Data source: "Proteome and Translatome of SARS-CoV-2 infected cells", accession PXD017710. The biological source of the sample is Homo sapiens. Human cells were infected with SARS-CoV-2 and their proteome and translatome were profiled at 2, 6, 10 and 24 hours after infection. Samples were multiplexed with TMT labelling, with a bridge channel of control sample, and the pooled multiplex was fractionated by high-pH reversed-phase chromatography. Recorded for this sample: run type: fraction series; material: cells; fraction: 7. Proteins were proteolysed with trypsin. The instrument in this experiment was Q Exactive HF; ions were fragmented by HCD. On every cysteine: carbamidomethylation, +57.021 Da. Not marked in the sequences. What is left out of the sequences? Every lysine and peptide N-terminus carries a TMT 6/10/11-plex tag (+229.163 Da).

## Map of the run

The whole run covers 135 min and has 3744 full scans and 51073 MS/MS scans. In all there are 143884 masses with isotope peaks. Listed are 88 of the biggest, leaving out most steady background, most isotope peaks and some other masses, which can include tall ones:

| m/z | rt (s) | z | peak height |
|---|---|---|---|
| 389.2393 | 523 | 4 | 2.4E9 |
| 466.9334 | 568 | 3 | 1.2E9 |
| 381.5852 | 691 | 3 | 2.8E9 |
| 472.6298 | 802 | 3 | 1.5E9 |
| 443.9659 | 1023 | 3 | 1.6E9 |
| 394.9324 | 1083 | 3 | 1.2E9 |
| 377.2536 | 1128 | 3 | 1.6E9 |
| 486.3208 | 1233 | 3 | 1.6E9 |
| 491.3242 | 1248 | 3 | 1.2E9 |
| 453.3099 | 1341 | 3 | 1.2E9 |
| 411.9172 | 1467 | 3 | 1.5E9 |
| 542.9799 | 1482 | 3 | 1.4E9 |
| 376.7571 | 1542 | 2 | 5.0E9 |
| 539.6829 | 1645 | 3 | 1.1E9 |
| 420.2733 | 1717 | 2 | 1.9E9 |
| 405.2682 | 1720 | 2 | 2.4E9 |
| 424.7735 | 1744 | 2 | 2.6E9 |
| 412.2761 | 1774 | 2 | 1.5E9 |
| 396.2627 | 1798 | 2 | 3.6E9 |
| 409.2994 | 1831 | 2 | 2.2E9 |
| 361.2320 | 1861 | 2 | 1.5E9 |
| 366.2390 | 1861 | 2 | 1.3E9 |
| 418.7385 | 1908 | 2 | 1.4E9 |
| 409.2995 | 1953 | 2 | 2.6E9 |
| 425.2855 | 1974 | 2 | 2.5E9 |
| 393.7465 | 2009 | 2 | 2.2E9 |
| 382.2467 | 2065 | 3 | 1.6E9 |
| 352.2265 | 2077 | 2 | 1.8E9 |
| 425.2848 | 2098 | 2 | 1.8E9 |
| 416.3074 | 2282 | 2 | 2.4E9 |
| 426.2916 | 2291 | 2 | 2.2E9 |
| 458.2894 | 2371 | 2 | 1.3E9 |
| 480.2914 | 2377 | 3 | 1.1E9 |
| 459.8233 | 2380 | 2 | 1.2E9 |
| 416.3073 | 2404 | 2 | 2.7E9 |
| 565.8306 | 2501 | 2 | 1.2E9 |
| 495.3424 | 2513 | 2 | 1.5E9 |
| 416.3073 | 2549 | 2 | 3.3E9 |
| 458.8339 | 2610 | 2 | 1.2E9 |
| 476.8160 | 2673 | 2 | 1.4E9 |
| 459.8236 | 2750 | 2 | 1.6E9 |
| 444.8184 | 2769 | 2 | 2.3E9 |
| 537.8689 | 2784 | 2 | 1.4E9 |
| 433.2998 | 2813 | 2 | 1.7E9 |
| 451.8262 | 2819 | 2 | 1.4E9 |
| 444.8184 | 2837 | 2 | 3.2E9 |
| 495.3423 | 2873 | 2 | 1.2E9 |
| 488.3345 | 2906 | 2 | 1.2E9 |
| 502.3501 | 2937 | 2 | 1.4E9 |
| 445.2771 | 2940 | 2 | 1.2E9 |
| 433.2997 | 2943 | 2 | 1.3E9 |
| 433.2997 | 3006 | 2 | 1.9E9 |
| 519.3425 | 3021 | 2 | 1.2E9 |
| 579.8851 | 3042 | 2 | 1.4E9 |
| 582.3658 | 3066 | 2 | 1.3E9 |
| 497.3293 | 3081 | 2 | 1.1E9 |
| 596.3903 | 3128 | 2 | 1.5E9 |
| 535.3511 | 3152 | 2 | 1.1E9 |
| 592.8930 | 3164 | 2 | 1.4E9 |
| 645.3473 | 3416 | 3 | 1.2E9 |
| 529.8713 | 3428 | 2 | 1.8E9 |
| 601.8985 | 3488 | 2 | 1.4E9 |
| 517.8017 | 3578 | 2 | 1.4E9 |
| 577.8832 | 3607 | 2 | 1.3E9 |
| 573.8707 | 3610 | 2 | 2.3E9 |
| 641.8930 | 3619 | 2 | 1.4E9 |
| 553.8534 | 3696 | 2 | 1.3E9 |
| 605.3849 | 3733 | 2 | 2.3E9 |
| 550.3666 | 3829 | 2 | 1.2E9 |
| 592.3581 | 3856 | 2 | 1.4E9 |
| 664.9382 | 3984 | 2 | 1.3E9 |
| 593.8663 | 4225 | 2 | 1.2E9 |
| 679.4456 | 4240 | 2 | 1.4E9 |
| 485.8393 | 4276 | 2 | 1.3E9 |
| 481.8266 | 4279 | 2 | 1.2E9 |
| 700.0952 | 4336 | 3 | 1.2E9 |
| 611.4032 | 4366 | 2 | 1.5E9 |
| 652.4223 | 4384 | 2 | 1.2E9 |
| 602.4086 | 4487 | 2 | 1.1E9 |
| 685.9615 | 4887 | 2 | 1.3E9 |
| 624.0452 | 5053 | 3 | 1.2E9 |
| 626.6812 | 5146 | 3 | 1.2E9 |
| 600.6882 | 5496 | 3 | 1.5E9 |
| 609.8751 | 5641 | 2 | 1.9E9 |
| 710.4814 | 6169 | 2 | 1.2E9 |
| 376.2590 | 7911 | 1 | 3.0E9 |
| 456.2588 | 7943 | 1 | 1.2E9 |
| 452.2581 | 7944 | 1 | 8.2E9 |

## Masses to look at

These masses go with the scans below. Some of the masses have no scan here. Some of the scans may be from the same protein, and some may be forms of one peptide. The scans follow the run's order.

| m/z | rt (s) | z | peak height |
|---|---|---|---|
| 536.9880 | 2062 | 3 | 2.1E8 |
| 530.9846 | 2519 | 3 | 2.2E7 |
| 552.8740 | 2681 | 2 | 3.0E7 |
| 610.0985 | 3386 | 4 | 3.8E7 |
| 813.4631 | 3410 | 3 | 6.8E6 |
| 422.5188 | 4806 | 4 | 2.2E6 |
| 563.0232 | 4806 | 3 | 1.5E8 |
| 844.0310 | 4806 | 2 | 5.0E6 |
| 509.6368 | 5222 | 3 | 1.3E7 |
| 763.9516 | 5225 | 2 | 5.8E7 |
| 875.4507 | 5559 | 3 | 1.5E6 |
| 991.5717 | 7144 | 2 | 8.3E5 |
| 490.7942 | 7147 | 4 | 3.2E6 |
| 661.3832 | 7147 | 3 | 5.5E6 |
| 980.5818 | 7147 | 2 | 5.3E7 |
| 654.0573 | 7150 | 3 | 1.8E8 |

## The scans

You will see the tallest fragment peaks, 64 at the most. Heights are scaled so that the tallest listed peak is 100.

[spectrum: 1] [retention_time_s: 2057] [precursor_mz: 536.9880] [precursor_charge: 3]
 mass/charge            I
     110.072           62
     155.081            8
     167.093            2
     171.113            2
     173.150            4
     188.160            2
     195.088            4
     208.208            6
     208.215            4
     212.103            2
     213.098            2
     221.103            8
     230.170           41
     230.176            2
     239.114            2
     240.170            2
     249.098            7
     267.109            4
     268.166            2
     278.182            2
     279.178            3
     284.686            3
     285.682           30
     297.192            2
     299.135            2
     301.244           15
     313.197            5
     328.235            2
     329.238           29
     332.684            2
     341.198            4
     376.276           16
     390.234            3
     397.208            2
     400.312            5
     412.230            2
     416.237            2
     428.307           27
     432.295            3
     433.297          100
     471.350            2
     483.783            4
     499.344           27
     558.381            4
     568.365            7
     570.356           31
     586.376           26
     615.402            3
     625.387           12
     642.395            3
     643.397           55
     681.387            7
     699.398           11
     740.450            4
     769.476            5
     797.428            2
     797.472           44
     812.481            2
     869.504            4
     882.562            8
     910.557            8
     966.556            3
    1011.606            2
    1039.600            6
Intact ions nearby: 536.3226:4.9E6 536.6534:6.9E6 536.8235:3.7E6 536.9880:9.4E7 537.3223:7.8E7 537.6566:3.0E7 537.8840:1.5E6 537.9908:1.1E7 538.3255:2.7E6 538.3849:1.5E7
Call: VVASGPGLEHGK
Chance of being right: 99%
Peak assignments: imm. H at 110.07, int. GP at 155.08, int. HG-CO at 167.09, int. VA at 171.11, int. HG at 195.09, int. GPG at 212.10, whole tag at 230.17, int. EH-CO at 239.11, int. EH-H2O at 249.10, int. EH at 267.11, int. PGL at 268.17, y(3)++ at 285.68, int. SGPG at 299.14, a(1) at 301.24, b(1) at 329.24, y(4)-H2O++ at 341.20, y(1) at 376.28, int. PGLE at 397.21, a(2) at 400.31, b(2) at 428.31, y(2) at 433.30, a(3) at 471.35, y(7)++ at 483.78, b(3) at 499.34, a(4) at 558.38, b(4)-H2O at 568.37, y(3) at 570.36, b(4) at 586.38, a(5) at 615.40, b(5)-H2O at 625.39, b(5) at 643.40, y(4)-H2O at 681.39, y(4) at 699.40, b(6) at 740.45, a(7) at 769.48, b(7) at 797.47, y(5) at 812.48, y(6) at 869.50, a(8) at 882.56, b(8) at 910.56, y(7) at 966.56, a(9) at 1011.61, b(9) at 1039.60

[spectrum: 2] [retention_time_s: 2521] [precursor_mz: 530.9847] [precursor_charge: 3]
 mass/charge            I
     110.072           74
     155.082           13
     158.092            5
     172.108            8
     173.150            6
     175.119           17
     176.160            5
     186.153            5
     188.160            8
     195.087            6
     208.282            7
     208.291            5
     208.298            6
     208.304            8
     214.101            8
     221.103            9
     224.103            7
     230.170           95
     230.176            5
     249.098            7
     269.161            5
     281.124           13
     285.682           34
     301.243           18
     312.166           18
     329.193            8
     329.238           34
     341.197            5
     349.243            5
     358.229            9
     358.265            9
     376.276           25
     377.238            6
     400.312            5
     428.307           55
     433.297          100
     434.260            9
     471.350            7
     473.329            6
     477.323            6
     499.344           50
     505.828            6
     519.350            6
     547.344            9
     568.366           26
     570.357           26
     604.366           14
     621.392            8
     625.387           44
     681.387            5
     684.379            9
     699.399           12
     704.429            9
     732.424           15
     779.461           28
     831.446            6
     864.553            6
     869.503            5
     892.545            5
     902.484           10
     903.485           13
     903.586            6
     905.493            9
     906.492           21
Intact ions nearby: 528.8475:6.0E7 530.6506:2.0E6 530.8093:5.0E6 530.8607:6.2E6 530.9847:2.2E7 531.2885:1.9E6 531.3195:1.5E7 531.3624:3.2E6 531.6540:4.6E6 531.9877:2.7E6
Compared with scan 1, this peptide measures about 18.01 Da lighter. Shared peaks include scan 1's b(2), b(3), y(1), y(2), y(3), y(3)++, y(4) and y(6). Shifted by that mass: scan 1's b(4) to 568.37, b(5) to 625.39, b(7) to 779.46, b(8) to 892.55.
Call: VVAS[Dehydrated]GPGLEHGK
Chance of being right: 90%
Peak assignments: imm. H at 110.07, int. GP at 155.08, int. HG at 195.09, int. S[Dehydrated]GP at 224.10, whole tag at 230.17, int. S[Dehydrated]GPG at 281.12, y(3)++ at 285.68, a(1) at 301.24, b(1) at 329.24, y(4)-H2O++ at 341.20, y(1)-H2O at 358.27, y(1) at 376.28, a(2) at 400.31, b(2) at 428.31, y(2) at 433.30, a(3) at 471.35, b(3) at 499.34, b(4) at 568.37, y(3) at 570.36, b(5) at 625.39, y(4)-H2O at 681.39, y(4) at 699.40, b(6)-H2O at 704.43, b(7) at 779.46, a(8) at 864.55, y(6) at 869.50, b(8) at 892.55

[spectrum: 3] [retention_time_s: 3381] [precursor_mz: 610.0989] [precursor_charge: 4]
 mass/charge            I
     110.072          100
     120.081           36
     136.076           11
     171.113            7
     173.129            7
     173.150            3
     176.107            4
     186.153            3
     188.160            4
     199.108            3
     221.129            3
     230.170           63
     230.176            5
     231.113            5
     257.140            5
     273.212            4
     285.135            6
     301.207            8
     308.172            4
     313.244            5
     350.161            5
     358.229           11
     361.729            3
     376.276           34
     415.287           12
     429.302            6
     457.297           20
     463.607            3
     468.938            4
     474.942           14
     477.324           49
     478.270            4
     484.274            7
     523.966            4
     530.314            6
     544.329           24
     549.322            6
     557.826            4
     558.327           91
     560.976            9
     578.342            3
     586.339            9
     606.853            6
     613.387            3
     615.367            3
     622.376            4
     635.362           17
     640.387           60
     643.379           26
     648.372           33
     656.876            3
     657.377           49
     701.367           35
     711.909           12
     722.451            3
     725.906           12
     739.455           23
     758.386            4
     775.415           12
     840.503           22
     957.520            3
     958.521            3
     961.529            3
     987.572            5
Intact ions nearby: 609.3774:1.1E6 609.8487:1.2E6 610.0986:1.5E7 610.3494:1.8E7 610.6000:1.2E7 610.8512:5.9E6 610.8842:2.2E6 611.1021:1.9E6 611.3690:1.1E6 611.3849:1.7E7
Call: AGVEN[Deamidated]GKPTHFTVYTK
Chance of being right: 99%
Peak assignments: imm. H at 110.07, imm. F at 120.08, imm. Y at 136.08, int. PT-CO at 171.11, int. PT at 199.11, whole tag at 230.17, int. HF-CO at 257.14, a(1) at 273.21, int. HF at 285.14, b(1) at 301.21, b(2) at 358.23, y(1) at 376.28, int. GK at 415.29, a(3) at 429.30, b(3) at 457.30, y(2) at 477.32, b(10)+++ at 484.27, int. N[Deamidated]GK at 530.31, b(7)-H2O++ at 549.32, b(7)++ at 558.33, b(4) at 586.34, b(8)++ at 606.85, int. GKPT at 613.39, y(3)-H2O at 622.38, y(3) at 640.39, b(9)-H2O++ at 648.37, b(9)++ at 657.38, b(5) at 701.37, b(10)++ at 725.91, y(4) at 739.46, b(6) at 758.39, y(5) at 840.50, y(6) at 987.57

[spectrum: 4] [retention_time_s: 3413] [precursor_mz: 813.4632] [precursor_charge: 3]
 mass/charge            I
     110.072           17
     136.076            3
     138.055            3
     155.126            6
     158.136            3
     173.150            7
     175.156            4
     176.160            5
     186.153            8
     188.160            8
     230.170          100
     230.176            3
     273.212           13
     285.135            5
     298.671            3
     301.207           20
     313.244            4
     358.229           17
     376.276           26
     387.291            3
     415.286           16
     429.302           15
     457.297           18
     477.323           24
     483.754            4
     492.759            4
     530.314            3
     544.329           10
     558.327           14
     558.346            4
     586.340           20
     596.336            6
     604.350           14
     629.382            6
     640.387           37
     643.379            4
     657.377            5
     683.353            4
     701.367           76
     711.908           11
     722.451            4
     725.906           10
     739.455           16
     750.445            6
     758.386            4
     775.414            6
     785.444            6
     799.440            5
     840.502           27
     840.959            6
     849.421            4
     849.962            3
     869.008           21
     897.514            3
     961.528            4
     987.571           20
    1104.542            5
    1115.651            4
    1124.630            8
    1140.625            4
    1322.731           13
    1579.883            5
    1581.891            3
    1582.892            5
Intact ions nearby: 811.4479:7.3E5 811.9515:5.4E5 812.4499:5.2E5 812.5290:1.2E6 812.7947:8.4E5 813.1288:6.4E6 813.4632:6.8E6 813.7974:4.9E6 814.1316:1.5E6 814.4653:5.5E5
Call: AGVEN[Deamidated]GKPTHFTVYTK isolated at M+1
Chance of being right: 90%
Peak assignments: imm. H at 110.07, imm. Y at 136.08, whole tag at 230.17, a(1) at 273.21, int. HF at 285.14, b(1) at 301.21, b(2) at 358.23, y(1) at 376.28, int. GK-CO at 387.29, int. GK at 415.29, a(3) at 429.30, b(3) at 457.30, y(2) at 477.32, int. N[Deamidated]GK at 530.31, b(7)++ at 558.33, a(4) at 558.35, b(4) at 586.34, y(3) at 640.39, b(9)++ at 657.38, b(5)-H2O at 683.35, b(5) at 701.37, b(10)++ at 725.91, y(4) at 739.46, b(6) at 758.39, b(11)++ at 799.44, y(5) at 840.50, b(12)-H2O++ at 840.96, b(12)++ at 849.96, y(11)++ at 869.01, y(6) at 987.57, b(7) at 1115.65, y(7) at 1124.63, y(9) at 1322.73

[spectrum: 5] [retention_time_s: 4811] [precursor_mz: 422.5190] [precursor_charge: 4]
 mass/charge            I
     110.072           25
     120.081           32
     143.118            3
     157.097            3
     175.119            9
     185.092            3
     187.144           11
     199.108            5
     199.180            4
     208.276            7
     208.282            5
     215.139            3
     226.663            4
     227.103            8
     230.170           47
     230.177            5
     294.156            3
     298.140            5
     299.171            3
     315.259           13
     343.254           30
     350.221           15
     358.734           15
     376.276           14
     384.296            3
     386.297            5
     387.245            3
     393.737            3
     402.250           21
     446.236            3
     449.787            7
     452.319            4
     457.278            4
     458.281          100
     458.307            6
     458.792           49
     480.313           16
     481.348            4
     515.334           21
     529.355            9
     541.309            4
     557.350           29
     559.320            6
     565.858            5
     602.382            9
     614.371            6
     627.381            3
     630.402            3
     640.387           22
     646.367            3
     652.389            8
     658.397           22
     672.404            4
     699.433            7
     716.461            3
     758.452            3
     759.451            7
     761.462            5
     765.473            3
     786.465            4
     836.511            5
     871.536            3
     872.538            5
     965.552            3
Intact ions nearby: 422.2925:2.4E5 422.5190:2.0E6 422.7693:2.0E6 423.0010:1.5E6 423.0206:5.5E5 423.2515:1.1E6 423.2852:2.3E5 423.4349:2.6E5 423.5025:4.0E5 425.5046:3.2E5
Call: LDVTILSPSRK
Chance of being right: 99%
Peak assignments: int. SP-CO at 157.10, int. SP at 185.09, int. TI-CO at 187.14, int. TI at 215.14, whole tag at 230.17, a(1) at 315.26, b(1) at 343.25, y(4)-NH3++ at 350.22, y(4)++ at 358.73, y(1) at 376.28, y(5)-NH3++ at 393.74, y(5)++ at 402.25, y(6)-H2O++ at 449.79, b(2) at 458.28, y(6)++ at 458.79, y(7)++ at 515.33, a(3) at 529.36, b(3) at 557.35, y(8)++ at 565.86, y(3)-NH3 at 602.38, a(4) at 630.40, b(4)-H2O at 640.39, b(4) at 658.40, y(4)-NH3 at 699.43, y(4) at 716.46, y(5)-NH3 at 786.47

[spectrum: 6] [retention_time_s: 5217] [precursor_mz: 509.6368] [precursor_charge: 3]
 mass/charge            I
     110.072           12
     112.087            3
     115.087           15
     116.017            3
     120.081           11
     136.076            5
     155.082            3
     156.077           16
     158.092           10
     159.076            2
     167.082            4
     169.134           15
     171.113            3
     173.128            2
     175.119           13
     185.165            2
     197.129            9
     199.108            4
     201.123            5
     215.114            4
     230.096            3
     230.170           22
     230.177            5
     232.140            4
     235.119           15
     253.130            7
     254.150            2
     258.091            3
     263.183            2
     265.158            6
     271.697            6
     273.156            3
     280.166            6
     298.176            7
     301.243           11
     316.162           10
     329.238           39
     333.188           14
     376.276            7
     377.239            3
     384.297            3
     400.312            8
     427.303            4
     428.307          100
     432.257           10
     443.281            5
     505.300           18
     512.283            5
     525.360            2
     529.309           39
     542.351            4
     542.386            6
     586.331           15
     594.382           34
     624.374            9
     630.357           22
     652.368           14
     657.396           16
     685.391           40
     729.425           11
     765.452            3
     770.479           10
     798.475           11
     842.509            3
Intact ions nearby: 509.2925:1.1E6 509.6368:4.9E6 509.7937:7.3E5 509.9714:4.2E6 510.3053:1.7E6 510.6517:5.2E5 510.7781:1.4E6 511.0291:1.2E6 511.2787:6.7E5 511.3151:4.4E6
Call: VVPCLVTPVTGR
Chance of being right: 99%
Peak assignments: imm. R-NH3 at 112.09, y(1)-NH3 at 158.09, int. TG at 159.08, int. VP-CO at 169.13, int. TP-CO at 171.11, int. VT-CO at 173.13, y(1) at 175.12, int. VP at 197.13, int. TP at 199.11, int. VT at 201.12, y(2)-NH3 at 215.11, int. PC-CO at 230.10, whole tag at 230.17, y(2) at 232.14, int. PC at 258.09, y(5)++ at 265.16, int. VTP-H2O at 280.17, int. VTP at 298.18, a(1) at 301.24, y(3)-NH3 at 316.16, b(1) at 329.24, y(3) at 333.19, a(2) at 400.31, b(2) at 428.31, y(4) at 432.26, y(5)-NH3 at 512.28, b(3) at 525.36, y(5) at 529.31, y(6) at 630.36, a(4) at 657.40, b(4) at 685.39, y(7) at 729.43, a(5) at 770.48, b(5) at 798.48, y(8) at 842.51

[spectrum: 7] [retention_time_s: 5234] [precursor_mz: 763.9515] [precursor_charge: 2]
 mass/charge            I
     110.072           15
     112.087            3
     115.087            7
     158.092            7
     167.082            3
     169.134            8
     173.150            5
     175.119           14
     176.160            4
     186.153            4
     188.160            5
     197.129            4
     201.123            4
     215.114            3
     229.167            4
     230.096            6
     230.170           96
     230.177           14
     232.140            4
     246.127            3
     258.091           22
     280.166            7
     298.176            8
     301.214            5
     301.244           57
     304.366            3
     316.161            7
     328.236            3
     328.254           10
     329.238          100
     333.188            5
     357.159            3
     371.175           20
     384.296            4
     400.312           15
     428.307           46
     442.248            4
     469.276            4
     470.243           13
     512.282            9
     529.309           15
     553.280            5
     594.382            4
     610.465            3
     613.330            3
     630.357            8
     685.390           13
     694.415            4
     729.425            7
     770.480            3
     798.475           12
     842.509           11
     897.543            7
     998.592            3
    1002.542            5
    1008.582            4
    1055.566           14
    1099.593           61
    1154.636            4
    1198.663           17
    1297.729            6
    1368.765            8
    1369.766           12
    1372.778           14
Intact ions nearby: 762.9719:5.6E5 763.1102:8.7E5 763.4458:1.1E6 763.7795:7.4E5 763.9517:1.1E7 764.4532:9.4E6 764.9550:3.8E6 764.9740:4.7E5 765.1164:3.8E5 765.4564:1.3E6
Same neutral mass as scan 6, in a different charge state and at about the same time. Recurring here: scan 6's b(5), y(1), y(2), y(3), y(5), y(6), y(7) and y(8).
Call: VVPCLVTPVTGR
Chance of being right: 99%
Peak assignments: imm. R-NH3 at 112.09, y(1)-NH3 at 158.09, int. VP-CO at 169.13, y(1) at 175.12, int. VP at 197.13, int. VT at 201.12, y(2)-NH3 at 215.11, int. PC-CO at 230.10, whole tag at 230.17, y(2) at 232.14, int. PC at 258.09, int. VTP-H2O at 280.17, int. VTP at 298.18, a(1) at 301.24, y(3)-NH3 at 316.16, b(1) at 329.24, y(3) at 333.19, int. VPC at 357.16, int. PCL at 371.18, a(2) at 400.31, b(2) at 428.31, int. VPCL at 470.24, y(5)-NH3 at 512.28, y(5) at 529.31, y(6)-NH3 at 613.33, y(6) at 630.36, b(4) at 685.39, y(7) at 729.43, a(5) at 770.48, b(5) at 798.48, y(8) at 842.51, b(6) at 897.54, b(7) at 998.59, y(9) at 1002.54, y(10) at 1099.59, y(11) at 1198.66

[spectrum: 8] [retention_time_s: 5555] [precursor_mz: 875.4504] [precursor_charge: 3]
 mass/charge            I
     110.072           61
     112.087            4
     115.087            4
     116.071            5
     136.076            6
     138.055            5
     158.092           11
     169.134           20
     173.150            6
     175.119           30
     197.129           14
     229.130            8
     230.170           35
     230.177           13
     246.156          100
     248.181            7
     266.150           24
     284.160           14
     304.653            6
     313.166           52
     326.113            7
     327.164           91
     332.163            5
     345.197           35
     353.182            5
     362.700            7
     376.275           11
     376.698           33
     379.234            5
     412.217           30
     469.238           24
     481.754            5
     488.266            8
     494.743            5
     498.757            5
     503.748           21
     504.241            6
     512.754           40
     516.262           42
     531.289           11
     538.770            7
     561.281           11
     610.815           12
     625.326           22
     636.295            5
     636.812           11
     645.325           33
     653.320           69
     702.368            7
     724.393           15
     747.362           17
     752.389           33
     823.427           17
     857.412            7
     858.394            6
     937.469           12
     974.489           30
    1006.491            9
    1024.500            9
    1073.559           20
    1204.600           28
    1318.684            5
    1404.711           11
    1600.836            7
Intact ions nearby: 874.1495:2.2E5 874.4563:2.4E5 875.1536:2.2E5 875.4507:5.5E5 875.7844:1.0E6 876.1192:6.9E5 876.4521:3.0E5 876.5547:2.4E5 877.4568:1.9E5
Call: N[Deamidated]GNHVANSPVSIMVVQSEIGDAR
Chance of being right: 98%
Peak assignments: imm. H at 110.07, imm. R-NH3 at 112.09, y(1)-NH3 at 158.09, int. PV-CO at 169.13, y(1) at 175.12, int. PV at 197.13, y(2)-NH3 at 229.13, whole tag at 230.17, y(2) at 246.16, y(5)++ at 266.15, int. SPV at 284.16, b(4)++ at 327.16, int. SIM at 332.16, b(1) at 345.20, b(5)++ at 376.70, b(6)++ at 412.22, b(7)++ at 469.24, a(3) at 488.27, b(8)-H2O++ at 503.75, b(8)-NH3++ at 504.24, b(8)++ at 512.75, b(3) at 516.26, y(5) at 531.29, b(9)++ at 561.28, b(10)++ at 610.82, a(4) at 625.33, b(4)-NH3 at 636.30, b(11)-H2O++ at 645.33, b(4) at 653.32, a(5) at 724.39, y(7) at 747.36, b(5) at 752.39, b(6) at 823.43, y(8)-H2O at 857.41, y(8)-NH3 at 858.39, b(7) at 937.47, y(9) at 974.49, b(8)-H2O at 1006.49, b(8) at 1024.50, y(10) at 1073.56, y(11) at 1204.60, y(13) at 1404.71, y(15) at 1600.84

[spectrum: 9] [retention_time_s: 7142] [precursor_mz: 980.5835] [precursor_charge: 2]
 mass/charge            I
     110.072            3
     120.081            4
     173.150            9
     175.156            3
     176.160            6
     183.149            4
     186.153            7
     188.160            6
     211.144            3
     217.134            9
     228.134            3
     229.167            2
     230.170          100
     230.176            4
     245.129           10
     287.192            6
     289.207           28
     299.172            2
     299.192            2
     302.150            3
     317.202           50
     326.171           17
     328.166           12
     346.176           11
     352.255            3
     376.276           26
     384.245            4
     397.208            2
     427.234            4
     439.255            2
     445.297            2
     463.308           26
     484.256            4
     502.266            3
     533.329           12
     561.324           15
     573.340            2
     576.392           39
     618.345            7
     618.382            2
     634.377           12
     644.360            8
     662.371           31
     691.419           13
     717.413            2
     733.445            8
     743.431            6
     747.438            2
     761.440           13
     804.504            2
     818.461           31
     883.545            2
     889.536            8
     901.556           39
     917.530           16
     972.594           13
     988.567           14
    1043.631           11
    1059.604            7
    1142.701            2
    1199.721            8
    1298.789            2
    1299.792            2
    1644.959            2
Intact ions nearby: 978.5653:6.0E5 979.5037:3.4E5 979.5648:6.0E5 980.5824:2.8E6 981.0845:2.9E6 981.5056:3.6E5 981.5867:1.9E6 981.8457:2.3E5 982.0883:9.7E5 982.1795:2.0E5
Call: SPFTVGVAAPLDLSK
Chance of being right: 99%
Peak assignments: imm. F at 120.08, int. PL-CO at 183.15, int. PL at 211.14, int. PF-CO at 217.13, int. GVA at 228.13, whole tag at 230.17, int. PF at 245.13, a(1) at 289.21, int. GVAA at 299.17, b(1) at 317.20, int. PLD at 326.17, int. PFT-H2O at 328.17, int. PFT at 346.18, y(1) at 376.28, int. APLD at 397.21, int. PLDL at 439.26, y(2)-H2O at 445.30, y(2) at 463.31, int. PFTVG at 502.27, a(3) at 533.33, b(3) at 561.32, y(3) at 576.39, a(4) at 634.38, b(4)-H2O at 644.36, b(4) at 662.37, y(4) at 691.42, a(5) at 733.45, b(5)-H2O at 743.43, b(5) at 761.44, y(5) at 804.50, b(6) at 818.46, y(6)-H2O at 883.55, a(7) at 889.54, y(6) at 901.56, b(7) at 917.53, y(7) at 972.59, b(8) at 988.57, y(8) at 1043.63, b(9) at 1059.60, y(9) at 1142.70, y(10) at 1199.72, y(11) at 1298.79, y(11) iso1 at 1299.79

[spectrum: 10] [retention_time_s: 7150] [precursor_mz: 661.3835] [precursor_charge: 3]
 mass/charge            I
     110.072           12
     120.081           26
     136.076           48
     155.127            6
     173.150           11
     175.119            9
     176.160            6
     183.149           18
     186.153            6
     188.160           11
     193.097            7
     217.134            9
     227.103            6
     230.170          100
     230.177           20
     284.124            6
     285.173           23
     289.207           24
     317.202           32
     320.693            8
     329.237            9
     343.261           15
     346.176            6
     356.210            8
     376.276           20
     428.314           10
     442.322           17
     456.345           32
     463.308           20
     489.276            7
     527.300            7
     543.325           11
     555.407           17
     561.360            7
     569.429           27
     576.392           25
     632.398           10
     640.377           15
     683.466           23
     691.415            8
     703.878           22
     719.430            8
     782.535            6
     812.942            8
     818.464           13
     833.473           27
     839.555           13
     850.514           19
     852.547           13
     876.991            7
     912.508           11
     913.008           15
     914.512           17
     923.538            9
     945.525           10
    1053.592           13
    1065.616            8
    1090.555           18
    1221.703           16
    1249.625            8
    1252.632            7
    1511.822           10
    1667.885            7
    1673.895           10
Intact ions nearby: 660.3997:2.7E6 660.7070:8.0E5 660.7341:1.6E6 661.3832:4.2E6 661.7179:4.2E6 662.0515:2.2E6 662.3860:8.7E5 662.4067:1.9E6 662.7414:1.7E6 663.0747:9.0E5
Against scan 9, this peptide measures about 21.98 Da heavier. The peaks in common include scan 9's b(1), b(6), y(1), y(2) and y(3). Shifted by that mass: scan 9's y(6) to 923.54, y(8) to 1065.62, y(10) to 1221.70.
Call: SPFTVGVAAPLDLSK + a sodium ion in place of a proton (+21.982 Da) (site open)
Chance of being right: 90%
Peak assignments: imm. F at 120.08, whole tag at 230.17, a(1) at 289.21, b(1) at 317.20, int. PFT at 346.18, y(1) at 376.28, y(2) at 463.31, y(7)-NH3++ at 489.28, y(3) at 576.39, b(6) at 818.46, y(14)++ at 833.47, y(6) at 923.54, y(8) at 1065.62, y(10) at 1221.70

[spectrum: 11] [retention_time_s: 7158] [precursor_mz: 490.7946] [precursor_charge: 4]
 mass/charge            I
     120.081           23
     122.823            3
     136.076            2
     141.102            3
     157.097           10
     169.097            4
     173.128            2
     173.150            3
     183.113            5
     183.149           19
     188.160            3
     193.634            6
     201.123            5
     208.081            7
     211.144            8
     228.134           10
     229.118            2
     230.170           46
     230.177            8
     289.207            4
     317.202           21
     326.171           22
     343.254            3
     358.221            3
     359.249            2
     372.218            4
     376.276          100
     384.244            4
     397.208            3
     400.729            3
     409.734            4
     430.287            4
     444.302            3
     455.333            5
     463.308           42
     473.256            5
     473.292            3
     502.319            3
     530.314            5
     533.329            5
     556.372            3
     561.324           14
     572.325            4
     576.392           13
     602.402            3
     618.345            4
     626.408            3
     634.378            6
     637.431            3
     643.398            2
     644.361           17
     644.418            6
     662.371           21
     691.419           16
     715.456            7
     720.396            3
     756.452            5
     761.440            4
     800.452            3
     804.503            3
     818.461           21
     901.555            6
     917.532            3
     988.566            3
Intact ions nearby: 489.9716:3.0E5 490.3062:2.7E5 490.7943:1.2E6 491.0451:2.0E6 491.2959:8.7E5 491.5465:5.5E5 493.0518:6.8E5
Same neutral mass as scan 9, in a different charge state and at about the same time. Recurring here: scan 9's b(7), b(8), y(1), y(2), y(3), y(4), y(5) and y(6).
Call: SPFTVGVAAPLDLSK
Chance of being right: 99%
Peak assignments: imm. F at 120.08, int. AP-CO at 141.10, int. VG at 157.10, int. AP at 169.10, int. TV-CO at 173.13, int. TV-H2O at 183.11, int. PL-CO at 183.15, int. TV at 201.12, int. PL at 211.14, int. GVA at 228.13, int. LD at 229.12, whole tag at 230.17, a(1) at 289.21, b(1) at 317.20, int. PLD at 326.17, y(1)-NH3 at 359.25, y(1) at 376.28, int. APLD at 397.21, y(2) at 463.31, a(3) at 533.33, b(3) at 561.32, y(3) at 576.39, a(4) at 634.38, b(4)-H2O at 644.36, b(4) at 662.37, y(4) at 691.42, b(5) at 761.44, b(6)-H2O at 800.45, y(5) at 804.50, b(6) at 818.46, y(6) at 901.56, b(7) at 917.53, b(8) at 988.57

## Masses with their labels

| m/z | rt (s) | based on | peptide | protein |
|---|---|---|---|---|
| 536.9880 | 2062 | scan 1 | VVASGPGLEHGK | FLNB |
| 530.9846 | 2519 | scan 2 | VVAS[Dehydrated]GPGLEHGK | FLNB |
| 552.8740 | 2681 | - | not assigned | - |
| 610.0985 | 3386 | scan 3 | AGVEN[Deamidated]GKPTHFTVYTK | FLNB |
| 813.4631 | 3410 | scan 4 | AGVEN[Deamidated]GKPTHFTVYTK isolated at M+1 | FLNB |
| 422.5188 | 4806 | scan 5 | LDVTILSPSRK | FLNB |
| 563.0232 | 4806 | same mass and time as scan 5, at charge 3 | LDVTILSPSRK | FLNB |
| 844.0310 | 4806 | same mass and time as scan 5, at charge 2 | LDVTILSPSRK | FLNB |
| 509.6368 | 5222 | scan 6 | VVPCLVTPVTGR | FLNB |
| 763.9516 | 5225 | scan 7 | VVPCLVTPVTGR | FLNB |
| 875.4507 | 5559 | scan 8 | N[Deamidated]GNHVANSPVSIMVVQSEIGDAR | FLNB |
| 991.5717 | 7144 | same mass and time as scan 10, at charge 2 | SPFTVGVAAPLDLSK with a sodium ion in place of a proton (+21.982 Da) (unlocalised) | FLNB |
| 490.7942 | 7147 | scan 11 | SPFTVGVAAPLDLSK | FLNB |
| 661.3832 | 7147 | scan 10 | SPFTVGVAAPLDLSK and a sodium ion in place of a proton (+21.982 Da), position not fixed by the fragments | FLNB |
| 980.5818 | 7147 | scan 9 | SPFTVGVAAPLDLSK | FLNB |
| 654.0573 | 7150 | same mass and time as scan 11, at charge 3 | SPFTVGVAAPLDLSK | FLNB |

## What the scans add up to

- Scans 1, 2, 3, 4, 5, 6, 7, 8, 9, 10 and 11: 6 peptides of Filamin-B (FLNB, O75369). These scans cover residues 858-873, 932-946, 977-999, 1136-1147 and 1981-2003 of its 2602 residues.